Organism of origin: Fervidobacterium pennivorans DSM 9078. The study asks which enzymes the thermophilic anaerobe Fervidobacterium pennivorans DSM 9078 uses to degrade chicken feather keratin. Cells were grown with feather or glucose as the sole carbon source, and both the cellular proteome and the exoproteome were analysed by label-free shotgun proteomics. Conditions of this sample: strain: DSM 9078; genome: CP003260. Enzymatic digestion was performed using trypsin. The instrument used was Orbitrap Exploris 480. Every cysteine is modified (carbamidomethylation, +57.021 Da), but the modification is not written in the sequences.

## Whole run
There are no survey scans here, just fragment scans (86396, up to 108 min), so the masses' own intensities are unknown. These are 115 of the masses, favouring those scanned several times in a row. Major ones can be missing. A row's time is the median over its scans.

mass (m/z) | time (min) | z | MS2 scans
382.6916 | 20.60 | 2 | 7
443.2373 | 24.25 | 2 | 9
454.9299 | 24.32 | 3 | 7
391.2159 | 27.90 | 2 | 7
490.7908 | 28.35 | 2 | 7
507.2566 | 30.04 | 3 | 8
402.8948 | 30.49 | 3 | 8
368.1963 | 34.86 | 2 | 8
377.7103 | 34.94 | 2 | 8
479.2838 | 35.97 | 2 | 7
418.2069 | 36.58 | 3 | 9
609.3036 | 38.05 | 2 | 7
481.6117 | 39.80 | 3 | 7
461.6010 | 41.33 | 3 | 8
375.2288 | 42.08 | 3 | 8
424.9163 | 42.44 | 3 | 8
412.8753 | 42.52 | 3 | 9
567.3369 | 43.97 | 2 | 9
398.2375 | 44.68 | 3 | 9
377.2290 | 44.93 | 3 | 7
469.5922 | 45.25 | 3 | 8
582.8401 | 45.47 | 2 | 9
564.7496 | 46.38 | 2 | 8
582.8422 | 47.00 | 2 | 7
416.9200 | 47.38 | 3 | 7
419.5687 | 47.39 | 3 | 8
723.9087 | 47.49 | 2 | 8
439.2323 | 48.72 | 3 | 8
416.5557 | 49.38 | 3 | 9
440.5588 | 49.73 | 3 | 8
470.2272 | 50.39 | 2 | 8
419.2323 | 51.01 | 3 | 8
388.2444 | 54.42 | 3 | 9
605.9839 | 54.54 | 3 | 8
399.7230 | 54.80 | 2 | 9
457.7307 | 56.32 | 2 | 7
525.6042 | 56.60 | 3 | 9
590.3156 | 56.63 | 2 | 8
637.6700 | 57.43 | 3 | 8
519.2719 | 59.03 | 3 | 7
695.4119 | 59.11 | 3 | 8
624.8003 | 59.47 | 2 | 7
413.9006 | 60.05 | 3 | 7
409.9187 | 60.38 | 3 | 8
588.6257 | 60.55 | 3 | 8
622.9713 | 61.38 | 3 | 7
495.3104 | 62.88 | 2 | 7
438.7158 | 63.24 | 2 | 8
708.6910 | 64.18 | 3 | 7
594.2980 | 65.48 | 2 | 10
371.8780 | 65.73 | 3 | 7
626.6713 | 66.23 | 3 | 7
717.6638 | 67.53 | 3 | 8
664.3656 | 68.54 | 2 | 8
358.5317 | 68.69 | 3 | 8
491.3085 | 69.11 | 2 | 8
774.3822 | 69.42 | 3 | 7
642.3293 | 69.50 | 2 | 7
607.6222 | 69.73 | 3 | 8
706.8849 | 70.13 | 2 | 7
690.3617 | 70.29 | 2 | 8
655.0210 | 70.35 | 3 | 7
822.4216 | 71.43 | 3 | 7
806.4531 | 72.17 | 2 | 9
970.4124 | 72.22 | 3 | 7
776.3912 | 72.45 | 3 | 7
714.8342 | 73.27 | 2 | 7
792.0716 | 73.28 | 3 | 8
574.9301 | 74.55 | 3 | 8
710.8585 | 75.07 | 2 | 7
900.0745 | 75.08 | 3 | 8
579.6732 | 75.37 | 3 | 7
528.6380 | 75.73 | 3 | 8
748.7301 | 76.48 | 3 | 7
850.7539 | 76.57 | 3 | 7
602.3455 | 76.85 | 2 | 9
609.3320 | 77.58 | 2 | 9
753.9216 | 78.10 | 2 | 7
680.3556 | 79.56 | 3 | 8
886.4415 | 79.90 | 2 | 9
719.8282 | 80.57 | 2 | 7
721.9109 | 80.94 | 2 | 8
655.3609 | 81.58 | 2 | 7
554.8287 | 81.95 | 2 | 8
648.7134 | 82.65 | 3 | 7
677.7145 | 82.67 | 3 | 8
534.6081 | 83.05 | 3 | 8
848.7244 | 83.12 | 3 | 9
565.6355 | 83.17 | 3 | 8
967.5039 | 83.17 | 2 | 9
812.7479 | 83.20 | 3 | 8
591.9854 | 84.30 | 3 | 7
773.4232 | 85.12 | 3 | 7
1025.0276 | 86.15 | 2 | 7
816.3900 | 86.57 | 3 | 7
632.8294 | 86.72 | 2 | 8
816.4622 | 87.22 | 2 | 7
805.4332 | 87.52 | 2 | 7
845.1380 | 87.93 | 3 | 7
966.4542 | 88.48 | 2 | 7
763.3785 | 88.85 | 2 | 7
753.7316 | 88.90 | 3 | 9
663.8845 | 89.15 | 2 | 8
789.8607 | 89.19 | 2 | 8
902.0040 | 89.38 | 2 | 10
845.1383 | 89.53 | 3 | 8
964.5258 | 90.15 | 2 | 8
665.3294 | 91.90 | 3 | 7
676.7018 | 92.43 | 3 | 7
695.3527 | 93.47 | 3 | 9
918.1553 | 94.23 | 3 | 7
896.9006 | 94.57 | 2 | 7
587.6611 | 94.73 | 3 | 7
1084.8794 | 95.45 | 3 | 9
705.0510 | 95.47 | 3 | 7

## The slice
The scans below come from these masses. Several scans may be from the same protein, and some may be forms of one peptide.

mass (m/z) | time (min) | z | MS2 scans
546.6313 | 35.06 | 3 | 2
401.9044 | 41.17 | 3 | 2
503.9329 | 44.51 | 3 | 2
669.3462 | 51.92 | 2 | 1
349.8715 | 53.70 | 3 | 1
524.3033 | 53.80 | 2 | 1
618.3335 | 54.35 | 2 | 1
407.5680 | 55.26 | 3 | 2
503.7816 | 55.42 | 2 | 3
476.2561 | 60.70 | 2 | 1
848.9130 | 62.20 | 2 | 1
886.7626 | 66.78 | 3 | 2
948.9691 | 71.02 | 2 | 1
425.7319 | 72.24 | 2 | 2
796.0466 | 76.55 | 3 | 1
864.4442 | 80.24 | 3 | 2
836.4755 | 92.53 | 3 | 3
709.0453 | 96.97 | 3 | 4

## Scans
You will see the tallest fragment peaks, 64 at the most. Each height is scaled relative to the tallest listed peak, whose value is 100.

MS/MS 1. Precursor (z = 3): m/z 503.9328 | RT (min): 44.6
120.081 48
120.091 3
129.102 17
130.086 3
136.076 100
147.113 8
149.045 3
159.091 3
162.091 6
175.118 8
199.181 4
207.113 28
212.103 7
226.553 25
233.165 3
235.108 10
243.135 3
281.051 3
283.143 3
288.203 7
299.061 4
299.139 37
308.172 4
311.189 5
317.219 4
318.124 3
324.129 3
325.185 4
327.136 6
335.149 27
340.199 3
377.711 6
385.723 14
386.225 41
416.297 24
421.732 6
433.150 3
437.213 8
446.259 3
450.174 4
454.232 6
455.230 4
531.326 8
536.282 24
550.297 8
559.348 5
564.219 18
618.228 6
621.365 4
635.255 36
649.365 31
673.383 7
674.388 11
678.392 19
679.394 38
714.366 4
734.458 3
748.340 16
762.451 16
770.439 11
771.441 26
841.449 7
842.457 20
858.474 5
Marked peaks:
y5	635.26
b6	649.37
y2	335.15
b5	536.28
y4	564.22
y6	748.34
b7	762.45
b4	437.21
y1	175.12
y5-NH3	618.23
b3	308.17
y3	450.17
b6^2+	325.19
a7	734.46
GHE internal	324.13
y2-NH3	318.12
y3-NH3	433.15
Proposed sequence: LGHEVIIIANDCR, 99%
Protein: Glycosyltransferase (Ferpe_0109, H9U9S8)
Another precursor seems to contribute: YYFDLRK [z=2] - y1 147.11, b2 327.14, y3 416.30, y4 531.33, y5 678.39, y6 841.45

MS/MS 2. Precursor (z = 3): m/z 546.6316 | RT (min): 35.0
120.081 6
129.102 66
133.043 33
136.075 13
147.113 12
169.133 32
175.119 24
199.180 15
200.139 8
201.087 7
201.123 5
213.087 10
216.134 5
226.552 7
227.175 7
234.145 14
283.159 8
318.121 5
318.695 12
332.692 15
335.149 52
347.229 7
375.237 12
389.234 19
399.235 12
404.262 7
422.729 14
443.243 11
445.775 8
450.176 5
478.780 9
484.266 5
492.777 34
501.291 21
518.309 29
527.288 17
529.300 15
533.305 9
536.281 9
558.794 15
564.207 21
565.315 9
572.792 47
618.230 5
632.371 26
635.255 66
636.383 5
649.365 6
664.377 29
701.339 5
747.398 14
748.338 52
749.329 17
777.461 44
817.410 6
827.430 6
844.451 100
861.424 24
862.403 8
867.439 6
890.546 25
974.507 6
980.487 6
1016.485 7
Relative to scan 1, the neutral mass is about 128.10 Da heavier. The peaks in common include scan 1's y1, y2, y3, y5 and y6. Shifted by that mass, divided by the ion's charge: that scan's b5 to 664.38 (b6 here), b6 to 777.46 (b7 here), b6^2+ to 389.23 (b7^2+ here), b7 to 890.55 (b8 here).
Marked peaks:
y5	635.26
y6	748.34
y2	335.15
b7	777.46
imm(C(cam))	133.04
b6	664.38
b8	890.55
y1	175.12
y7	861.42
b7^2+	389.23
b6^2+	332.69
b8^2+	445.78
b5^2+	283.16
y8	974.51
a6	636.38
y3	450.18
y2-NH3	318.12
y5-NH3	618.23
Proposed sequence: KLGHEVIIIANDCR, 99%
Protein: Glycosyltransferase (Ferpe_0109, H9U9S8)

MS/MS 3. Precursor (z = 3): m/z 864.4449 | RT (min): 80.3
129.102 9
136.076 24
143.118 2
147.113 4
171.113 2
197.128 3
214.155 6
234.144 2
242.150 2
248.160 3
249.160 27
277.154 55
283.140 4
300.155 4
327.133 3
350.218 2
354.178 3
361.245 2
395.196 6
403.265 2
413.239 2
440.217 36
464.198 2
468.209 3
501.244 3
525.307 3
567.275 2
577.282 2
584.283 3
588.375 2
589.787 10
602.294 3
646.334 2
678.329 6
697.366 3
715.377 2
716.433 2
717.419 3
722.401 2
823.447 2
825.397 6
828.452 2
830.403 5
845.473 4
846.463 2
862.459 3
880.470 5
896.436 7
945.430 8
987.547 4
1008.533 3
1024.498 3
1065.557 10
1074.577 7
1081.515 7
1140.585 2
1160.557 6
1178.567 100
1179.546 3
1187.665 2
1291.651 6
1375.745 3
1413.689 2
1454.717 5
Marked peaks:
imm(Y)	136.08
y9	1065.56
y1-H2O	129.10
b8	880.47
y7	845.47
y1	147.11
y6	717.42
y2	248.16
y8	1008.53
b8-H2O	862.46
b7	823.45
b13	1413.69
b3	350.22
b10	1140.59
b6	722.40
y3	361.25
y5	588.38
y7-NH3	828.45
Proposed sequence: IVHVCLTGPYTDGLGYQENLLTK, 99%
Protein: Glycosyltransferase (Ferpe_0109, H9U9S8)

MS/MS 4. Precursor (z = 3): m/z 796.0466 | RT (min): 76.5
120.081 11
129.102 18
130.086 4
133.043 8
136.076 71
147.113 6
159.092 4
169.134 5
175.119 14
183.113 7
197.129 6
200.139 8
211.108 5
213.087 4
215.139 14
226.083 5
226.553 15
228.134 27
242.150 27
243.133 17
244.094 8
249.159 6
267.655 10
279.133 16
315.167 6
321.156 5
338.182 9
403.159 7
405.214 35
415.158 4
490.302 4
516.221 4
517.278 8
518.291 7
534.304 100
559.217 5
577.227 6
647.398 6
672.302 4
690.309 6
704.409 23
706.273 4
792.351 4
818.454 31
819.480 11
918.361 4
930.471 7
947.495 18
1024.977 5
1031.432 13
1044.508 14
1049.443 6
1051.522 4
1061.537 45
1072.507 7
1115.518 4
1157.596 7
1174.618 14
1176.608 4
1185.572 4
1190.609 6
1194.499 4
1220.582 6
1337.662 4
Marked peaks:
y4	534.30
imm(Y)	136.08
y9	1061.54
y7	818.45
IN internal	228.13
y6	704.41
y8	947.50
b2	243.13
y1	175.12
y9-NH3	1044.51
a2	215.14
y10	1174.62
b9-H2O	1031.43
y4^2+	267.66
y2	338.18
NE internal	244.09
y4-NH3	517.28
IN-CO internal	200.14
imm(C(cam))	133.04
y18^2+	1072.51
y8-NH3	930.47
b3	403.16
y10-NH3	1157.60
b5	577.23
b6	690.31
PV internal	197.13
b9	1049.44
b5-H2O	559.22
y2-NH3	321.16
PV-CO internal	169.13
NE-H2O internal	226.08
b10-H2O	1194.50
b6-H2O	672.30
NENG internal	415.16
Proposed sequence: IECSSLEETYINENGIPVYR, 99%
Protein: Glycosyltransferase (Ferpe_0109, H9U9S8)

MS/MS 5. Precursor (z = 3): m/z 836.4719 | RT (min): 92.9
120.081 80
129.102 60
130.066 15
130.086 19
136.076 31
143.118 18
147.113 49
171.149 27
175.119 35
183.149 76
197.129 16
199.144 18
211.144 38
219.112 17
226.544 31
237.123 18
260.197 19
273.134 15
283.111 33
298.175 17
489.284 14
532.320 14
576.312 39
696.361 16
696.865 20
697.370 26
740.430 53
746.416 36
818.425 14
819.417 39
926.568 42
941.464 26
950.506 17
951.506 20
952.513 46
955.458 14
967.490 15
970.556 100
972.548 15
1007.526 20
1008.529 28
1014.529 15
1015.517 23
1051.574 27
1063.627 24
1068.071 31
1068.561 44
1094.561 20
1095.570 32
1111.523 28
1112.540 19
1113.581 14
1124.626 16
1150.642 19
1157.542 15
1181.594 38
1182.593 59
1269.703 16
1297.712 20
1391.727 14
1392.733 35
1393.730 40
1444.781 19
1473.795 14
Marked peaks:
imm(F)	120.08
y1-H2O	129.10
b6	740.43
y1	147.11
b8	952.51
y9	926.57
b19^2+	1068.07
b9	1051.57
y10	1063.63
b11	1297.71
y1-NH3	130.09
b12	1444.78
b10	1150.64
y2	260.20
b20^2+	1124.63
b17-NH3^2+	967.49
y10^2+	532.32
Proposed sequence: LLRELDPDVVFFHGPQSLALLK, 90%
Protein: Glycosyltransferase (Ferpe_0109, H9U9S8)

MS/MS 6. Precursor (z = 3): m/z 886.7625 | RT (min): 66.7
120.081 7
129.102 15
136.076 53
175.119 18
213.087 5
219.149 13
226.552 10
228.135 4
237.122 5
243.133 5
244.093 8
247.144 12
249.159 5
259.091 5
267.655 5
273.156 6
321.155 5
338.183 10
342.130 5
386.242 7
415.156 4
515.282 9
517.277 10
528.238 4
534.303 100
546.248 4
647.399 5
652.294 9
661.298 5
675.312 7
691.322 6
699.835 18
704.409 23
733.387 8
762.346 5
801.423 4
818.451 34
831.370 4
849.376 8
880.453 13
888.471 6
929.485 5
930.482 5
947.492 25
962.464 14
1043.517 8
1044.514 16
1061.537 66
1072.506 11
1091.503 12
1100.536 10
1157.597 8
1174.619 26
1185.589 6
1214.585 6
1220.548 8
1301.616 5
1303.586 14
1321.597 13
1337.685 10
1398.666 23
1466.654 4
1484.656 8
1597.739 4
Against scan 4, the neutral mass is about 272.15 Da heavier. Shared peaks include that scan's y4, y4^2+, y6, y7, y8, y9, y10 and y18^2+. Moved by the same mass: that scan's b2 to 515.28 (b5 here), b3 to 675.31 (b6 here), b5 to 849.38 (b8 here), b6 to 962.46 (b9 here), b9 to 1321.60 (b12 here).
Marked peaks:
y4	534.30
y9	1061.54
imm(Y)	136.08
y7	818.45
y10	1174.62
y8	947.49
y6	704.41
y1	175.12
y9-NH3	1044.51
b12-H2O	1303.59
b9	962.46
b12	1321.60
b10	1091.50
y18^2+	1072.51
y4-NH3	517.28
y11	1337.69
y2	338.18
b5	515.28
b12-H2O^2+	652.29
y10-NH3	1157.60
b11	1220.55
b13	1484.66
y9-H2O	1043.52
NE internal	244.09
b8	849.38
b4	386.24
b6	675.31
b3	273.16
y8-H2O iso1	930.48
EE internal	259.09
b12^2+	661.30
b7	762.35
y4^2+	267.66
IE internal	243.13
y2-NH3	321.16
y8-H2O	929.49
NENG internal	415.16
b13-H2O	1466.65
y7-NH3	801.42
IN internal	228.14
b8-H2O	831.37
b14	1597.74
Proposed sequence: SGKIECSSLEETYINENGIPVYR, 99%
Protein: Glycosyltransferase (Ferpe_0109, H9U9S8)

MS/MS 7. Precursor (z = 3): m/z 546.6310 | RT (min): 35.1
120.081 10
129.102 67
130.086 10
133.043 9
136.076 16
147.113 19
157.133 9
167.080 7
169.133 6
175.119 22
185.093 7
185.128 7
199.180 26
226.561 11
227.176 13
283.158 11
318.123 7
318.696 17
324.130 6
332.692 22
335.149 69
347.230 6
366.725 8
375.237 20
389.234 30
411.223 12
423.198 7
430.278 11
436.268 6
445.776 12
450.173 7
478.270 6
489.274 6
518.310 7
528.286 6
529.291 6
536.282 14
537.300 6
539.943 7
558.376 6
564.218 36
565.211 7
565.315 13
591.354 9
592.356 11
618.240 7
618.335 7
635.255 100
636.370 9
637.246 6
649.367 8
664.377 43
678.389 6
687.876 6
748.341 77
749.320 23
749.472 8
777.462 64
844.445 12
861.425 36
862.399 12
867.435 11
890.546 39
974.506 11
The same precursor as scan 2 and at about the same time. The peaks in common include scan 2's b8^2+, y1, y2, y3, y5, y6, y7 and y8.
Marked peaks:
y5	635.26
y6	748.34
y2	335.15
b7	777.46
b6	664.38
b8	890.55
y7	861.43
y4	564.22
b7^2+	389.23
II-CO internal	199.18
b6^2+	332.69
y1	175.12
b5	565.32
II internal	227.18
b8^2+	445.78
b5^2+	283.16
y8	974.51
imm(C(cam))	133.04
IA-CO internal	157.13
a7	749.47
GHEV internal	423.20
IA internal	185.13
y3	450.17
y2-NH3	318.12
GHE internal	324.13
y9-H2O^2+	528.29
b4	436.27
Proposed sequence: KLGHEVIIIANDCR, 99%
Protein: Glycosyltransferase (Ferpe_0109, H9U9S8)

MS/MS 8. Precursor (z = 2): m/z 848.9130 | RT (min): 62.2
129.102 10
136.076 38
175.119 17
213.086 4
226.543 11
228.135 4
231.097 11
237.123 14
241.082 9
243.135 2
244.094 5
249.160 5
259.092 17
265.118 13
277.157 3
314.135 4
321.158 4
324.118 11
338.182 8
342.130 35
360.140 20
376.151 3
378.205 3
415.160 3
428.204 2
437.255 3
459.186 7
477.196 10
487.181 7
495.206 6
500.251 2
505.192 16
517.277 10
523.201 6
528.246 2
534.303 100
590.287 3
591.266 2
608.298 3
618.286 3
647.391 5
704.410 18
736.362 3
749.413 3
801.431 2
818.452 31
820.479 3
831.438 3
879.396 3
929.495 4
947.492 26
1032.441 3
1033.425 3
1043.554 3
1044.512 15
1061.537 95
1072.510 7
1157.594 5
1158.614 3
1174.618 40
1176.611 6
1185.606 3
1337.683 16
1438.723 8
Compared with scan 4, the neutral mass is about 689.31 Da lighter. Shared peaks include scan 4's y1, y2, y4, y6, y7, y8, y9 and y10. Shifted by that mass: that scan's b9 to 360.14 (b3 here).
Marked peaks:
y4	534.30
y9	1061.54
y10	1174.62
imm(Y)	136.08
b3-H2O	342.13
y7	818.45
y8	947.49
b3	360.14
y6	704.41
y1	175.12
b2	259.09
b4-H2O	505.19
y11	1337.68
y9-NH3	1044.51
TY-CO internal	237.12
TY internal	265.12
a2	231.10
y4-NH3	517.28
b2-H2O	241.08
y12	1438.72
y2	338.18
b4	523.20
a4	495.21
YI-CO internal	249.16
y10-NH3	1157.59
NE internal	244.09
y5	647.39
y2-NH3	321.16
IN internal	228.14
y3	437.26
TYI internal	378.21
YI internal	277.16
y7-NH3	801.43
Proposed sequence: EETYINENGIPVYR, 99%
Protein: Glycosyltransferase (Ferpe_0109, H9U9S8)

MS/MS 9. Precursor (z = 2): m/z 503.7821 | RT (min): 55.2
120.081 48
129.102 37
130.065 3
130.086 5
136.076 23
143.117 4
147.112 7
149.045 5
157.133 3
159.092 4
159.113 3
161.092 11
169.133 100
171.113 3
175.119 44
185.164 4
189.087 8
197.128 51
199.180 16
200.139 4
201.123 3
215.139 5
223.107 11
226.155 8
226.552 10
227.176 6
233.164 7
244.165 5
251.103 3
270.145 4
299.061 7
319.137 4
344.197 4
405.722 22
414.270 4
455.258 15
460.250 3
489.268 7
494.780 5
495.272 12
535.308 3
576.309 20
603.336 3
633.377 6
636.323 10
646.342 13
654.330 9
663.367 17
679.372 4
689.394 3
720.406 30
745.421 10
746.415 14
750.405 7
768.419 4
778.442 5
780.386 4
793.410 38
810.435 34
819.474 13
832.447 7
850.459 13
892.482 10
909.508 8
Marked peaks:
a2	169.13
b2	197.13
imm(F)	120.08
y1	175.12
y7-NH3	793.41
y7	810.44
y7^2+	405.72
y6	663.37
y8^2+	455.26
y6-NH3	646.34
p-NH3^2+	495.27
y8-NH3	892.48
y8	909.51
b8	832.45
p-H2O^2+	494.78
b3	344.20
y4	535.31
Proposed sequence: PVFGAFGRR, 98%
Protein: Glycosyltransferase (Ferpe_0109, H9U9S8)

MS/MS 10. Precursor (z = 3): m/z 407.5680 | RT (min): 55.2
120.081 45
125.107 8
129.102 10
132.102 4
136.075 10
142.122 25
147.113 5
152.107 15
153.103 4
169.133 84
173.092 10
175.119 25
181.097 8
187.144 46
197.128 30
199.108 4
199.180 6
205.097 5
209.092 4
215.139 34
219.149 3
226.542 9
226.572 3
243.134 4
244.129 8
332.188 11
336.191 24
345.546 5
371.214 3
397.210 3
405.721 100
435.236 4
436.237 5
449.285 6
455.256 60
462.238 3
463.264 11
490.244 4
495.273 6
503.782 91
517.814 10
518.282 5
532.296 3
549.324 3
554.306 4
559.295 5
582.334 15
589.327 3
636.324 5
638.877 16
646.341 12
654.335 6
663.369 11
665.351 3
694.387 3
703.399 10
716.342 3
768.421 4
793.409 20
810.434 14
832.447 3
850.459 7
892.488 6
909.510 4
Relative to scan 9, the neutral mass is about 214.13 Da heavier. The peaks in common include that scan's y1, y6, y7, y7^2+, y8 and y8^2+.
Marked peaks:
y7^2+	405.72
y9^2+	503.78
y8^2+	455.26
a2	187.14
imm(F)	120.08
b2	215.14
b2-H2O	197.13
y1	175.12
y9^3+	336.19
y7-NH3	793.41
y7	810.43
y6-NH3	646.34
y6	663.37
y6^2+	332.19
TP-H2O internal	181.10
y9-NH3^2+	495.27
FG internal	205.10
y4-NH3	518.28
y10^2+	554.31
TP internal	199.11
y8	909.51
y3-NH3	371.21
y7-NH3^2+	397.21
Proposed sequence: LTPVFGAFGRR, 99%
Protein: Glycosyltransferase (Ferpe_0109, H9U9S8)

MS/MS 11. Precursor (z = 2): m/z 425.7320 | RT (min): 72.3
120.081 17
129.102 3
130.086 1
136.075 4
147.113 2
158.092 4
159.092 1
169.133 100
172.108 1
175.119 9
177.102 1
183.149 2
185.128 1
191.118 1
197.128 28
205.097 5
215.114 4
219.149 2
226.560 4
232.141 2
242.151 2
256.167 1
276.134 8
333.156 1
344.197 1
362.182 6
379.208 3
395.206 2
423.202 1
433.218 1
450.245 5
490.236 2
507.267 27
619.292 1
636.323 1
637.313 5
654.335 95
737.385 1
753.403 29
Compared with scan 9, the neutral mass is about 156.10 Da lighter. Recurring here: scan 9's b2, b3 and y1. Moved by the same mass: that scan's y4 to 379.21 (y3 here), y6 to 507.27 (y5 here), y7 to 654.34 (y6 here), y8 to 753.40 (y7 here).
Marked peaks:
a2	169.13
y6	654.34
y7	753.40
b2	197.13
y5	507.27
imm(F)	120.08
y1	175.12
FGA internal	276.13
y3-NH3	362.18
y6-NH3	637.31
y4	450.25
FG internal	205.10
y1-NH3	158.09
y2-NH3	215.11
y3	379.21
y2	232.14
y5-NH3	490.24
GAFG internal	333.16
b3	344.20
FGAF internal	423.20
y4-NH3	433.22
FG-CO internal	177.10
Proposed sequence: PVFGAFGR, 99%
Protein: Glycosyltransferase (Ferpe_0109, H9U9S8)

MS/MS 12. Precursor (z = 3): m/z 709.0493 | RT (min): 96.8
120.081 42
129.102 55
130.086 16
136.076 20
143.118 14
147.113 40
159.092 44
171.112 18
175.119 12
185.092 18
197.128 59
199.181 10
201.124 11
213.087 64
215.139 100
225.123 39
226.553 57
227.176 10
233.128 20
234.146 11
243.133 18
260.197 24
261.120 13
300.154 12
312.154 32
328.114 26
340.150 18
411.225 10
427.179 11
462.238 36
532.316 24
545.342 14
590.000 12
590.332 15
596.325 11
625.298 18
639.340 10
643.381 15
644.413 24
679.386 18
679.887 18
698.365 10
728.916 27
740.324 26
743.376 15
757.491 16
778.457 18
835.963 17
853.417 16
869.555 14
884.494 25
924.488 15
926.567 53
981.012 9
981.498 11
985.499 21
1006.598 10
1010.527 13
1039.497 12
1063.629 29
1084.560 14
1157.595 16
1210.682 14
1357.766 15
Relative to scan 5, the neutral mass is about 382.27 Da lighter. Shared peaks include scan 5's y1, y2, y9, y10 and y10^2+.
Marked peaks:
a2	215.14
DP internal	213.09
y1-H2O	129.10
y9	926.57
imm(F)	120.08
y1	147.11
b2-H2O	225.12
PDV internal	312.15
y10	1063.63
y13^2+	728.92
DPD internal	328.11
y16^2+	884.49
y2	260.20
y10^2+	532.32
b2	243.13
y12^2+ iso1	679.89
y12^2+	679.39
y14^2+	778.46
b3-H2O	340.15
DP-CO internal	185.09
y15^2+	835.96
y1-NH3	130.09
y12	1357.77
y16^3+ iso1	590.33
y11	1210.68
y8	869.56
y16^3+	590.00
SL internal	201.12
b18-NH3^2+	981.50
LL internal	227.18
LL-CO internal	199.18
PDVV internal	411.23
b18-H2O^2+	981.01
Proposed sequence: ELDPDVVFFHGPQSLALLK, 99%
Protein: Glycosyltransferase (Ferpe_0109, H9U9S8)
Another precursor seems to contribute: SMKPGEILEVWIDYPMSK [z=3] - y2 234.15, y4 462.24, y5 625.30, y6 740.32, b7 743.38, y7 853.42, b9 985.50, y8 1039.50

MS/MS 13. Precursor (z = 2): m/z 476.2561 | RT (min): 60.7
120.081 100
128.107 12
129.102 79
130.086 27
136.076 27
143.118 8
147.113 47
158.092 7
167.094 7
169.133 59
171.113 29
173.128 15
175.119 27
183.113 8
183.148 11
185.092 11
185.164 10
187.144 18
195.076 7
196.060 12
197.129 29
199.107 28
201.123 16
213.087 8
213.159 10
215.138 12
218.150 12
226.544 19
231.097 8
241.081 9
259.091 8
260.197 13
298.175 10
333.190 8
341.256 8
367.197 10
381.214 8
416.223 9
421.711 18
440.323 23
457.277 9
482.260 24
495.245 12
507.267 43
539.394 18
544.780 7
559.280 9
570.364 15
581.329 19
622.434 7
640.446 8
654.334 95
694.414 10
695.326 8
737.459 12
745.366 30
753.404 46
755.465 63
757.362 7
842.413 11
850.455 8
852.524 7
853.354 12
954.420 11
Compared with scan 11, this peptide measures about 101.05 Da heavier. Recurring here: that scan's y1, y5, y6 and y7. Shifted by that mass: scan 11's b2 to 298.18 (b3 here).
Marked peaks:
imm(F)	120.08
y6	654.33
y7	753.40
y5	507.27
a2	171.11
b2	199.11
y1	175.12
b3	298.18
y8	850.46
y1-NH3	158.09
Proposed sequence: TPVFGAFGR, 99%
Protein: Glycosyltransferase (Ferpe_0109, H9U9S8)

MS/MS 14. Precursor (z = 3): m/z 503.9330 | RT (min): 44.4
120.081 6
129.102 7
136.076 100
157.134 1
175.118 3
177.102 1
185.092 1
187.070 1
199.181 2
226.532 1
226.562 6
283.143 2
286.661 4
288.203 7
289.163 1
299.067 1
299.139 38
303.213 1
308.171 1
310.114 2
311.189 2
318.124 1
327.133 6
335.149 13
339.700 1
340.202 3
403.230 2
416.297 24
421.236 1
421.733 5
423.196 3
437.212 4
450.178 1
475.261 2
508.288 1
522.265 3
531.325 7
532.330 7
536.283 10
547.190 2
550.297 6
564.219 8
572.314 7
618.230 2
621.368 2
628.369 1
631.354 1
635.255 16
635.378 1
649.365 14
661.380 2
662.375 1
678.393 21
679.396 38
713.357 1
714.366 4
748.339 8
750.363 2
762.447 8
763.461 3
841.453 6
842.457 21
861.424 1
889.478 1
The same precursor as scan 1 and at about the same time. The peaks in common include scan 1's b6, b7, y1, y2, y3, y4, y5 and y6.
Marked peaks:
y5	635.26
b6	649.37
y2	335.15
b5	536.28
y4	564.22
b7	762.45
y6	748.34
b4	437.21
y1	175.12
GHEV internal	423.20
a6	621.37
y5-NH3	618.23
y4-NH3	547.19
y3	450.18
y7	861.42
b3	308.17
b6-H2O	631.35
a5	508.29
y2-NH3	318.12
Proposed sequence: LGHEVIIIANDCR, 99%
Protein: Glycosyltransferase (Ferpe_0109, H9U9S8)
Another precursor seems to contribute: YYFDLRK [z=2] - y2 303.21, b2 327.13, y3 416.30, y4 531.33, y5 678.39, y6 841.45

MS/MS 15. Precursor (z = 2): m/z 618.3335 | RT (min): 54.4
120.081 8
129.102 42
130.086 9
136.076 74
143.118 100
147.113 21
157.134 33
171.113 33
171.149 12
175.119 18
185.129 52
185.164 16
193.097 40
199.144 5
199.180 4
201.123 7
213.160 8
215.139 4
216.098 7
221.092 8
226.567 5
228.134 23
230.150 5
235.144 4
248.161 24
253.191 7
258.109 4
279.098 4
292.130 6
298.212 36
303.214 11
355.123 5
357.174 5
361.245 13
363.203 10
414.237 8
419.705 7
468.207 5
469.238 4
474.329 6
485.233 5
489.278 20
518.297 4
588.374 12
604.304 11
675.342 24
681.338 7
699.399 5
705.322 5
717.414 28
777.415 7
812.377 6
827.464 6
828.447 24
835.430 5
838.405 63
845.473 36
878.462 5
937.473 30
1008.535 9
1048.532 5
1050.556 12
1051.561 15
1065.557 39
Against scan 3, the neutral mass is about 1355.66 Da lighter. Recurring here: scan 3's y1, y2, y3, y5, y6, y7, y8 and y9.
Marked peaks:
a2	143.12
imm(Y)	136.08
y1-H2O	129.10
GY-CO internal	193.10
y9	1065.56
y7	845.47
b2	171.11
y6	717.41
y2	248.16
y7-NH3	828.45
b3	228.13
y1	147.11
y3	361.25
y5	588.37
y8	1008.54
y1-NH3	130.09
y7-H2O^2+	414.24
GY internal	221.09
y7-H2O	827.46
y4	474.33
YQ internal	292.13
y2-H2O	230.15
y9-NH3	1048.53
y6-H2O	699.40
QENL internal	485.23
LT internal	215.14
QE internal	258.11
Proposed sequence: GLGYQENLLTK, 99%
Protein: Glycosyltransferase (Ferpe_0109, H9U9S8)

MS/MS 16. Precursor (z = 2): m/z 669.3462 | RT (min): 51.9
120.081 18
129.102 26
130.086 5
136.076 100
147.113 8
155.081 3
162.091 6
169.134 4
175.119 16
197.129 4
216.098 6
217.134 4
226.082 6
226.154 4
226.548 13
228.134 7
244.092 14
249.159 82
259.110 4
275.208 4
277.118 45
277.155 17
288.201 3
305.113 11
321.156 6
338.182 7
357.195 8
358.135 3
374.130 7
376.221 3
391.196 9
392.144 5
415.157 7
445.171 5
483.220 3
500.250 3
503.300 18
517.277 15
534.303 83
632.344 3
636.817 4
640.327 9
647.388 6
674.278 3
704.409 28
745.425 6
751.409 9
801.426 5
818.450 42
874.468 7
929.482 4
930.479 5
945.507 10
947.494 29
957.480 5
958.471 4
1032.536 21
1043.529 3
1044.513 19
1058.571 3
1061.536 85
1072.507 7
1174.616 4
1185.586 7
Relative to scan 8, this peptide measures about 359.13 Da lighter. Shared peaks include that scan's y2, y4, y5, y6, y7, y8, y9 and y10.
Marked peaks:
imm(Y)	136.08
y9	1061.54
y4	534.30
a2	249.16
y7	818.45
y8	947.49
y6	704.41
y9-NH3	1044.51
b2	277.16
y1	175.12
y4-NH3	517.28
NE internal	244.09
b3	391.20
IN internal	228.13
NENG internal	415.16
y2	338.18
NE-H2O internal	226.08
NE-CO internal	216.10
y2-NH3	321.16
y5	647.39
y7-NH3	801.43
y8-H2O	929.48
PV internal	197.13
y10	1174.62
PV-CO internal	169.13
y9-H2O	1043.53
NEN internal	358.14
b6-NH3	674.28
Proposed sequence: YINENGIPVYR, 99%
Protein: Glycosyltransferase (Ferpe_0109, H9U9S8)

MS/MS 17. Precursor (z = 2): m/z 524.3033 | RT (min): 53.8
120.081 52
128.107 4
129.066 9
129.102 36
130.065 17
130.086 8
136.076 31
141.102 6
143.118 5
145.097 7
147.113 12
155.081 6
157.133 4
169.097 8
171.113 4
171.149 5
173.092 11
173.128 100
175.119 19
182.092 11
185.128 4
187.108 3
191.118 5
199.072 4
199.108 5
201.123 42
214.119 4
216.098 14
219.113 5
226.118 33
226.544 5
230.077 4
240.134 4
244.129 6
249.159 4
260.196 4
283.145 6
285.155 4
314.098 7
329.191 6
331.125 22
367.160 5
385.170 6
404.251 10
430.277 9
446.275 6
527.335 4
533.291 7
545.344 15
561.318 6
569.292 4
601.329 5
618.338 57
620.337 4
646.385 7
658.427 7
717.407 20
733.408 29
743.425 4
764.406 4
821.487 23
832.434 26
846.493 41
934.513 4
Marked peaks:
imm(F)	120.08
y1-H2O	129.10
imm(Y)	136.08
y1	147.11
y1-NH3	130.09
y4-H2O	446.28
a2	143.12
b2	171.11
y8	934.51
y2	260.20
y6	764.41
Proposed sequence: LGLYHGFLK, 90%
Protein: Glycosyltransferase (Ferpe_0109, H9U9S8)

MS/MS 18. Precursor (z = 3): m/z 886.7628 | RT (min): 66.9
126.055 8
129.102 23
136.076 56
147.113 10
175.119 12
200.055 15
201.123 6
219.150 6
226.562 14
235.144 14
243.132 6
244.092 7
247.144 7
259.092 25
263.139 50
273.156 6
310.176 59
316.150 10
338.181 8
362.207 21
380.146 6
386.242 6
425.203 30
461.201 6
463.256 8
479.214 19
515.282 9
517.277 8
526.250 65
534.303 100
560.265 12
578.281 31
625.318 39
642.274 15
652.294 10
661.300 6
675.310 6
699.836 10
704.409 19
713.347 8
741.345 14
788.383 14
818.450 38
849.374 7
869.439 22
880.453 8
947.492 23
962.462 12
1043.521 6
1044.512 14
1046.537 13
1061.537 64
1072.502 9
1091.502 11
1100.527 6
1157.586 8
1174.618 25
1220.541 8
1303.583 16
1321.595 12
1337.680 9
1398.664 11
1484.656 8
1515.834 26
The same precursor as scan 6 and at about the same time. Shared peaks include scan 6's y4, y6, y7, y8, y9, y10, y11 and y18^2+.
Marked peaks:
y4	534.30
y9	1061.54
imm(Y)	136.08
VY internal	263.14
y7	818.45
y10	1174.62
EE internal	259.09
y8	947.49
y6	704.41
b12-H2O	1303.58
VY-CO internal	235.14
y9-NH3	1044.51
y1	175.12
b12	1321.60
b9	962.46
b10	1091.50
b12-H2O^2+	652.29
y18^2+	1072.50
b5	515.28
y11	1337.68
b13	1484.66
y4-NH3	517.28
b11	1220.54
y2	338.18
y10-NH3	1157.59
NE internal	244.09
b8	849.37
b4	386.24
SL internal	201.12
y9-H2O	1043.52
b12^2+	661.30
b3	273.16
b6	675.31
IE internal	243.13
Proposed sequence: SGKIECSSLEETYINENGIPVYR, 99%
Protein: Glycosyltransferase (Ferpe_0109, H9U9S8)

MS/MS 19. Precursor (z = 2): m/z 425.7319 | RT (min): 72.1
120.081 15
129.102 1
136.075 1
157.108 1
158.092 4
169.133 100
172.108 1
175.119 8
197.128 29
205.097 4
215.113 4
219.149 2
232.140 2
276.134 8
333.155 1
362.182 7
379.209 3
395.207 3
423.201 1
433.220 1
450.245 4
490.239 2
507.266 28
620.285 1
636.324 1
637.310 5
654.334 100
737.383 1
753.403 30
Same precursor as scan 11 and at about the same time. Recurring here: scan 11's b2, y1, y2, y3, y4, y5, y6 and y7.
Marked peaks:
a2	169.13
y6	654.33
y7	753.40
b2	197.13
y5	507.27
imm(F)	120.08
y1	175.12
FGA internal	276.13
y3-NH3	362.18
y6-NH3	637.31
y2-NH3	215.11
y1-NH3	158.09
y4	450.25
FG internal	205.10
y3	379.21
y2	232.14
y5-NH3	490.24
FGAF internal	423.20
GAFG internal	333.16
y4-NH3	433.22
y1-H2O	157.11
Proposed sequence: PVFGAFGR, 99%
Protein: Glycosyltransferase (Ferpe_0109, H9U9S8)

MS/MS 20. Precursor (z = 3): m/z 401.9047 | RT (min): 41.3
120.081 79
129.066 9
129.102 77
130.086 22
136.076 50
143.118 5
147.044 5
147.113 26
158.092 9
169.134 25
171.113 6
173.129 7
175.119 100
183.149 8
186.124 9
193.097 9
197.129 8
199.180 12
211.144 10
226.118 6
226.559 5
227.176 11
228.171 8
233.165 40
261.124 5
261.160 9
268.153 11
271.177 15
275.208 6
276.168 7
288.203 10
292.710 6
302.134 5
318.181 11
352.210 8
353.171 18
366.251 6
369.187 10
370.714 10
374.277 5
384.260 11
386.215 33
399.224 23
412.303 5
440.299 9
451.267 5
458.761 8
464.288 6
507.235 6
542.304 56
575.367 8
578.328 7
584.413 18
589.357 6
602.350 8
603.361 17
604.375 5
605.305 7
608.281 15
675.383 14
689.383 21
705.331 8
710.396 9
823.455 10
Marked peaks:
imm(F)	120.08
y1-H2O	129.10
imm(Y)	136.08
y1	147.11
b7^2+	399.22
y1-NH3	130.09
b5	603.36
GFL internal	318.18
b6^2+	370.71
b4	440.30
a5	575.37
p^2+	602.35
y4	464.29
a4	412.30
Proposed sequence: RLGLYHGFLK, 99%
Protein: Glycosyltransferase (Ferpe_0109, H9U9S8)

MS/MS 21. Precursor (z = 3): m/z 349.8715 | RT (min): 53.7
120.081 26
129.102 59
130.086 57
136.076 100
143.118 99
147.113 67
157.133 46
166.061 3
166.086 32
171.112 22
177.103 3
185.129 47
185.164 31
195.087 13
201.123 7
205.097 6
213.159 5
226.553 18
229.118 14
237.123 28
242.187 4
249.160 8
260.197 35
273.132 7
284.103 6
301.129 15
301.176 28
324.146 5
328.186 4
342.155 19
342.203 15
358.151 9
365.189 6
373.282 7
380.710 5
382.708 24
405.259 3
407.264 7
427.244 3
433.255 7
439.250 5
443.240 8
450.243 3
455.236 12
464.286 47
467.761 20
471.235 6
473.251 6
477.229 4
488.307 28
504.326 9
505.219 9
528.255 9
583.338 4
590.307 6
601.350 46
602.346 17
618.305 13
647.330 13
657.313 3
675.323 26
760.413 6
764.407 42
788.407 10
The same neutral mass as scan 17, in a different charge state and at about the same time. The peaks in common include that scan's b2, y1, y2 and y6.
Marked peaks:
imm(Y)	136.08
a2	143.12
y1	147.11
y1-H2O	129.10
y1-NH3	130.09
y4	464.29
y5	601.35
y6	764.41
y2	260.20
y5^2+	301.18
imm(F)	120.08
y6^2+	382.71
b2	171.11
y8^2+	467.76
HGF internal	342.16
YH internal	301.13
HG internal	195.09
HGFL internal	455.24
b7	788.41
YHGF internal	505.22
YHG internal	358.15
YH-CO internal	273.13
y3	407.26
a7	760.41
GF internal	205.10
GLYH internal	471.24
y7^2+	439.25
y2-H2O	242.19
GF-CO internal	177.10
Proposed sequence: LGLYHGFLK, 99%
Protein: Glycosyltransferase (Ferpe_0109, H9U9S8)

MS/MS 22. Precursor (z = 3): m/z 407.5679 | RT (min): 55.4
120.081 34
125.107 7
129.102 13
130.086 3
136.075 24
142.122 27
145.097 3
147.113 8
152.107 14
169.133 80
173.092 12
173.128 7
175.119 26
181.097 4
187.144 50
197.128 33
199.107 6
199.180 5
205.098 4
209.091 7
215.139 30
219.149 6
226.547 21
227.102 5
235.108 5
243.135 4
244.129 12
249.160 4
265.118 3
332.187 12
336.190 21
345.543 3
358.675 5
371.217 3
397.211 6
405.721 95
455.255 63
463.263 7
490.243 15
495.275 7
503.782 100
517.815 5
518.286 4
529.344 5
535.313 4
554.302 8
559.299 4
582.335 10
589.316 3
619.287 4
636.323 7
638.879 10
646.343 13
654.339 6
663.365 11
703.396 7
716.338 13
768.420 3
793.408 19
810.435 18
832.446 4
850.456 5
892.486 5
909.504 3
The same precursor as scan 10 and at about the same time. Recurring here: that scan's y6^2+, y7, y7^2+, y8, y8^2+, y9^2+, y9^3+ and y10^2+.
Marked peaks:
y9^2+	503.78
y7^2+	405.72
y8^2+	455.26
a2	187.14
imm(F)	120.08
b2-H2O	197.13
b2	215.14
y1	175.12
y9^3+	336.19
y7-NH3	793.41
y7	810.44
y6-NH3	646.34
y6^2+	332.19
y6	663.37
y10^2+	554.30
TP internal	199.11
y7-NH3^2+	397.21
y8-NH3	892.49
y4	535.31
FG internal	205.10
y4-NH3	518.29
TP-H2O internal	181.10
y5-NH3	589.32
y3-NH3	371.22
y8	909.50
Proposed sequence: LTPVFGAFGRR, 99%
Protein: Glycosyltransferase (Ferpe_0109, H9U9S8)

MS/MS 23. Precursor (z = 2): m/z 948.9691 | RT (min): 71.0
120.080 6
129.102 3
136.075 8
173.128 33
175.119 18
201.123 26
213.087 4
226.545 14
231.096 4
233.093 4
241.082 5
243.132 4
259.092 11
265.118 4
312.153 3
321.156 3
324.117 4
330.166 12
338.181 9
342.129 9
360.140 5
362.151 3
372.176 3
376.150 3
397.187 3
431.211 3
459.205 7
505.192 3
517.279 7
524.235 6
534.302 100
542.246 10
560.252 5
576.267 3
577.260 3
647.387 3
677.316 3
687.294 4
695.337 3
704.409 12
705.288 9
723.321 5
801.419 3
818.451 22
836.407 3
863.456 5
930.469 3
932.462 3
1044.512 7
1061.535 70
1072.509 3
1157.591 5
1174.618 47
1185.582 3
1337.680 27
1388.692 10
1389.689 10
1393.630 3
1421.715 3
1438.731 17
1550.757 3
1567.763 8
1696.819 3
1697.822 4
Relative to scan 8, this peptide measures about 200.11 Da heavier. Recurring here: that scan's y4, y5, y6, y7, y9, y10, y11 and y12. Shifted by that mass: that scan's b2 to 459.21 (b4 here), b3 to 560.25 (b5 here), b4 to 723.32 (b6 here).
Marked peaks:
y4	534.30
y9	1061.54
y10	1174.62
a2	173.13
y11	1337.68
b2	201.12
y7	818.45
y1	175.12
y12	1438.73
b3	330.17
y6	704.41
EE internal	259.09
b5-H2O	542.25
EET-H2O internal	342.13
y2	338.18
imm(Y)	136.08
y13	1567.76
y9-NH3	1044.51
y4-NH3	517.28
b4	459.21
EET internal	360.14
EE-H2O internal	241.08
b5	560.25
y10-NH3	1157.59
b6	723.32
TY internal	265.12
ET internal	231.10
y14 iso1	1697.82
ET-H2O internal	213.09
LE internal	243.13
LEE internal	372.18
b3-H2O	312.15
y14	1696.82
a4	431.21
y2-NH3	321.16
y5	647.39
y8-NH3	930.47
b7	836.41
y12-NH3	1421.72
y13-NH3	1550.76
y7-NH3	801.42
Proposed sequence: SLEETYINENGIPVYR, 99%
Protein: Glycosyltransferase (Ferpe_0109, H9U9S8)

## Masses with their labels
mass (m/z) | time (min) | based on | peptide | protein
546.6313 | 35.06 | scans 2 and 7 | KLGHEVIIIANDCR | Glycosyltransferase (H9U9S8)
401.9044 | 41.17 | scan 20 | RLGLYHGFLK | Glycosyltransferase (H9U9S8)
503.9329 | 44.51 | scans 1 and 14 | LGHEVIIIANDCR | Glycosyltransferase (H9U9S8)
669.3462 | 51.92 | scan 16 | YINENGIPVYR | Glycosyltransferase (H9U9S8)
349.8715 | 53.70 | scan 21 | LGLYHGFLK | Glycosyltransferase (H9U9S8)
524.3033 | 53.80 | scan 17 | LGLYHGFLK | Glycosyltransferase (H9U9S8)
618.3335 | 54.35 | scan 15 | GLGYQENLLTK | Glycosyltransferase (H9U9S8)
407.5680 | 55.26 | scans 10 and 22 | LTPVFGAFGRR | Glycosyltransferase (H9U9S8)
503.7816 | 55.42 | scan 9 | PVFGAFGRR | Glycosyltransferase (H9U9S8)
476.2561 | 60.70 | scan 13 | TPVFGAFGR | Glycosyltransferase (H9U9S8)
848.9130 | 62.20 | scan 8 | EETYINENGIPVYR | Glycosyltransferase (H9U9S8)
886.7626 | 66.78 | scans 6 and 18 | SGKIECSSLEETYINENGIPVYR | Glycosyltransferase (H9U9S8)
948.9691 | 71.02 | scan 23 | SLEETYINENGIPVYR | Glycosyltransferase (H9U9S8)
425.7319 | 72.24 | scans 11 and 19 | PVFGAFGR | Glycosyltransferase (H9U9S8)
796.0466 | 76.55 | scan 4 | IECSSLEETYINENGIPVYR | Glycosyltransferase (H9U9S8)
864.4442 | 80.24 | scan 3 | IVHVCLTGPYTDGLGYQENLLTK | Glycosyltransferase (H9U9S8)
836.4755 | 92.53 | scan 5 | LLRELDPDVVFFHGPQSLALLK | Glycosyltransferase (H9U9S8)
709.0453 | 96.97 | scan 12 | ELDPDVVFFHGPQSLALLK | Glycosyltransferase (H9U9S8)

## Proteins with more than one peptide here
- Scans 1, 2, 3, 4, 5, 6, 7, 8, 9, 10, 11, 12, 13, 14, 15, 16, 17, 18, 19, 20, 21, 22 and 23: 17 peptides of Glycosyltransferase (Ferpe_0109, H9U9S8). These scans cover residues 3-25, 29-42 and 46-110 of its 401 residues.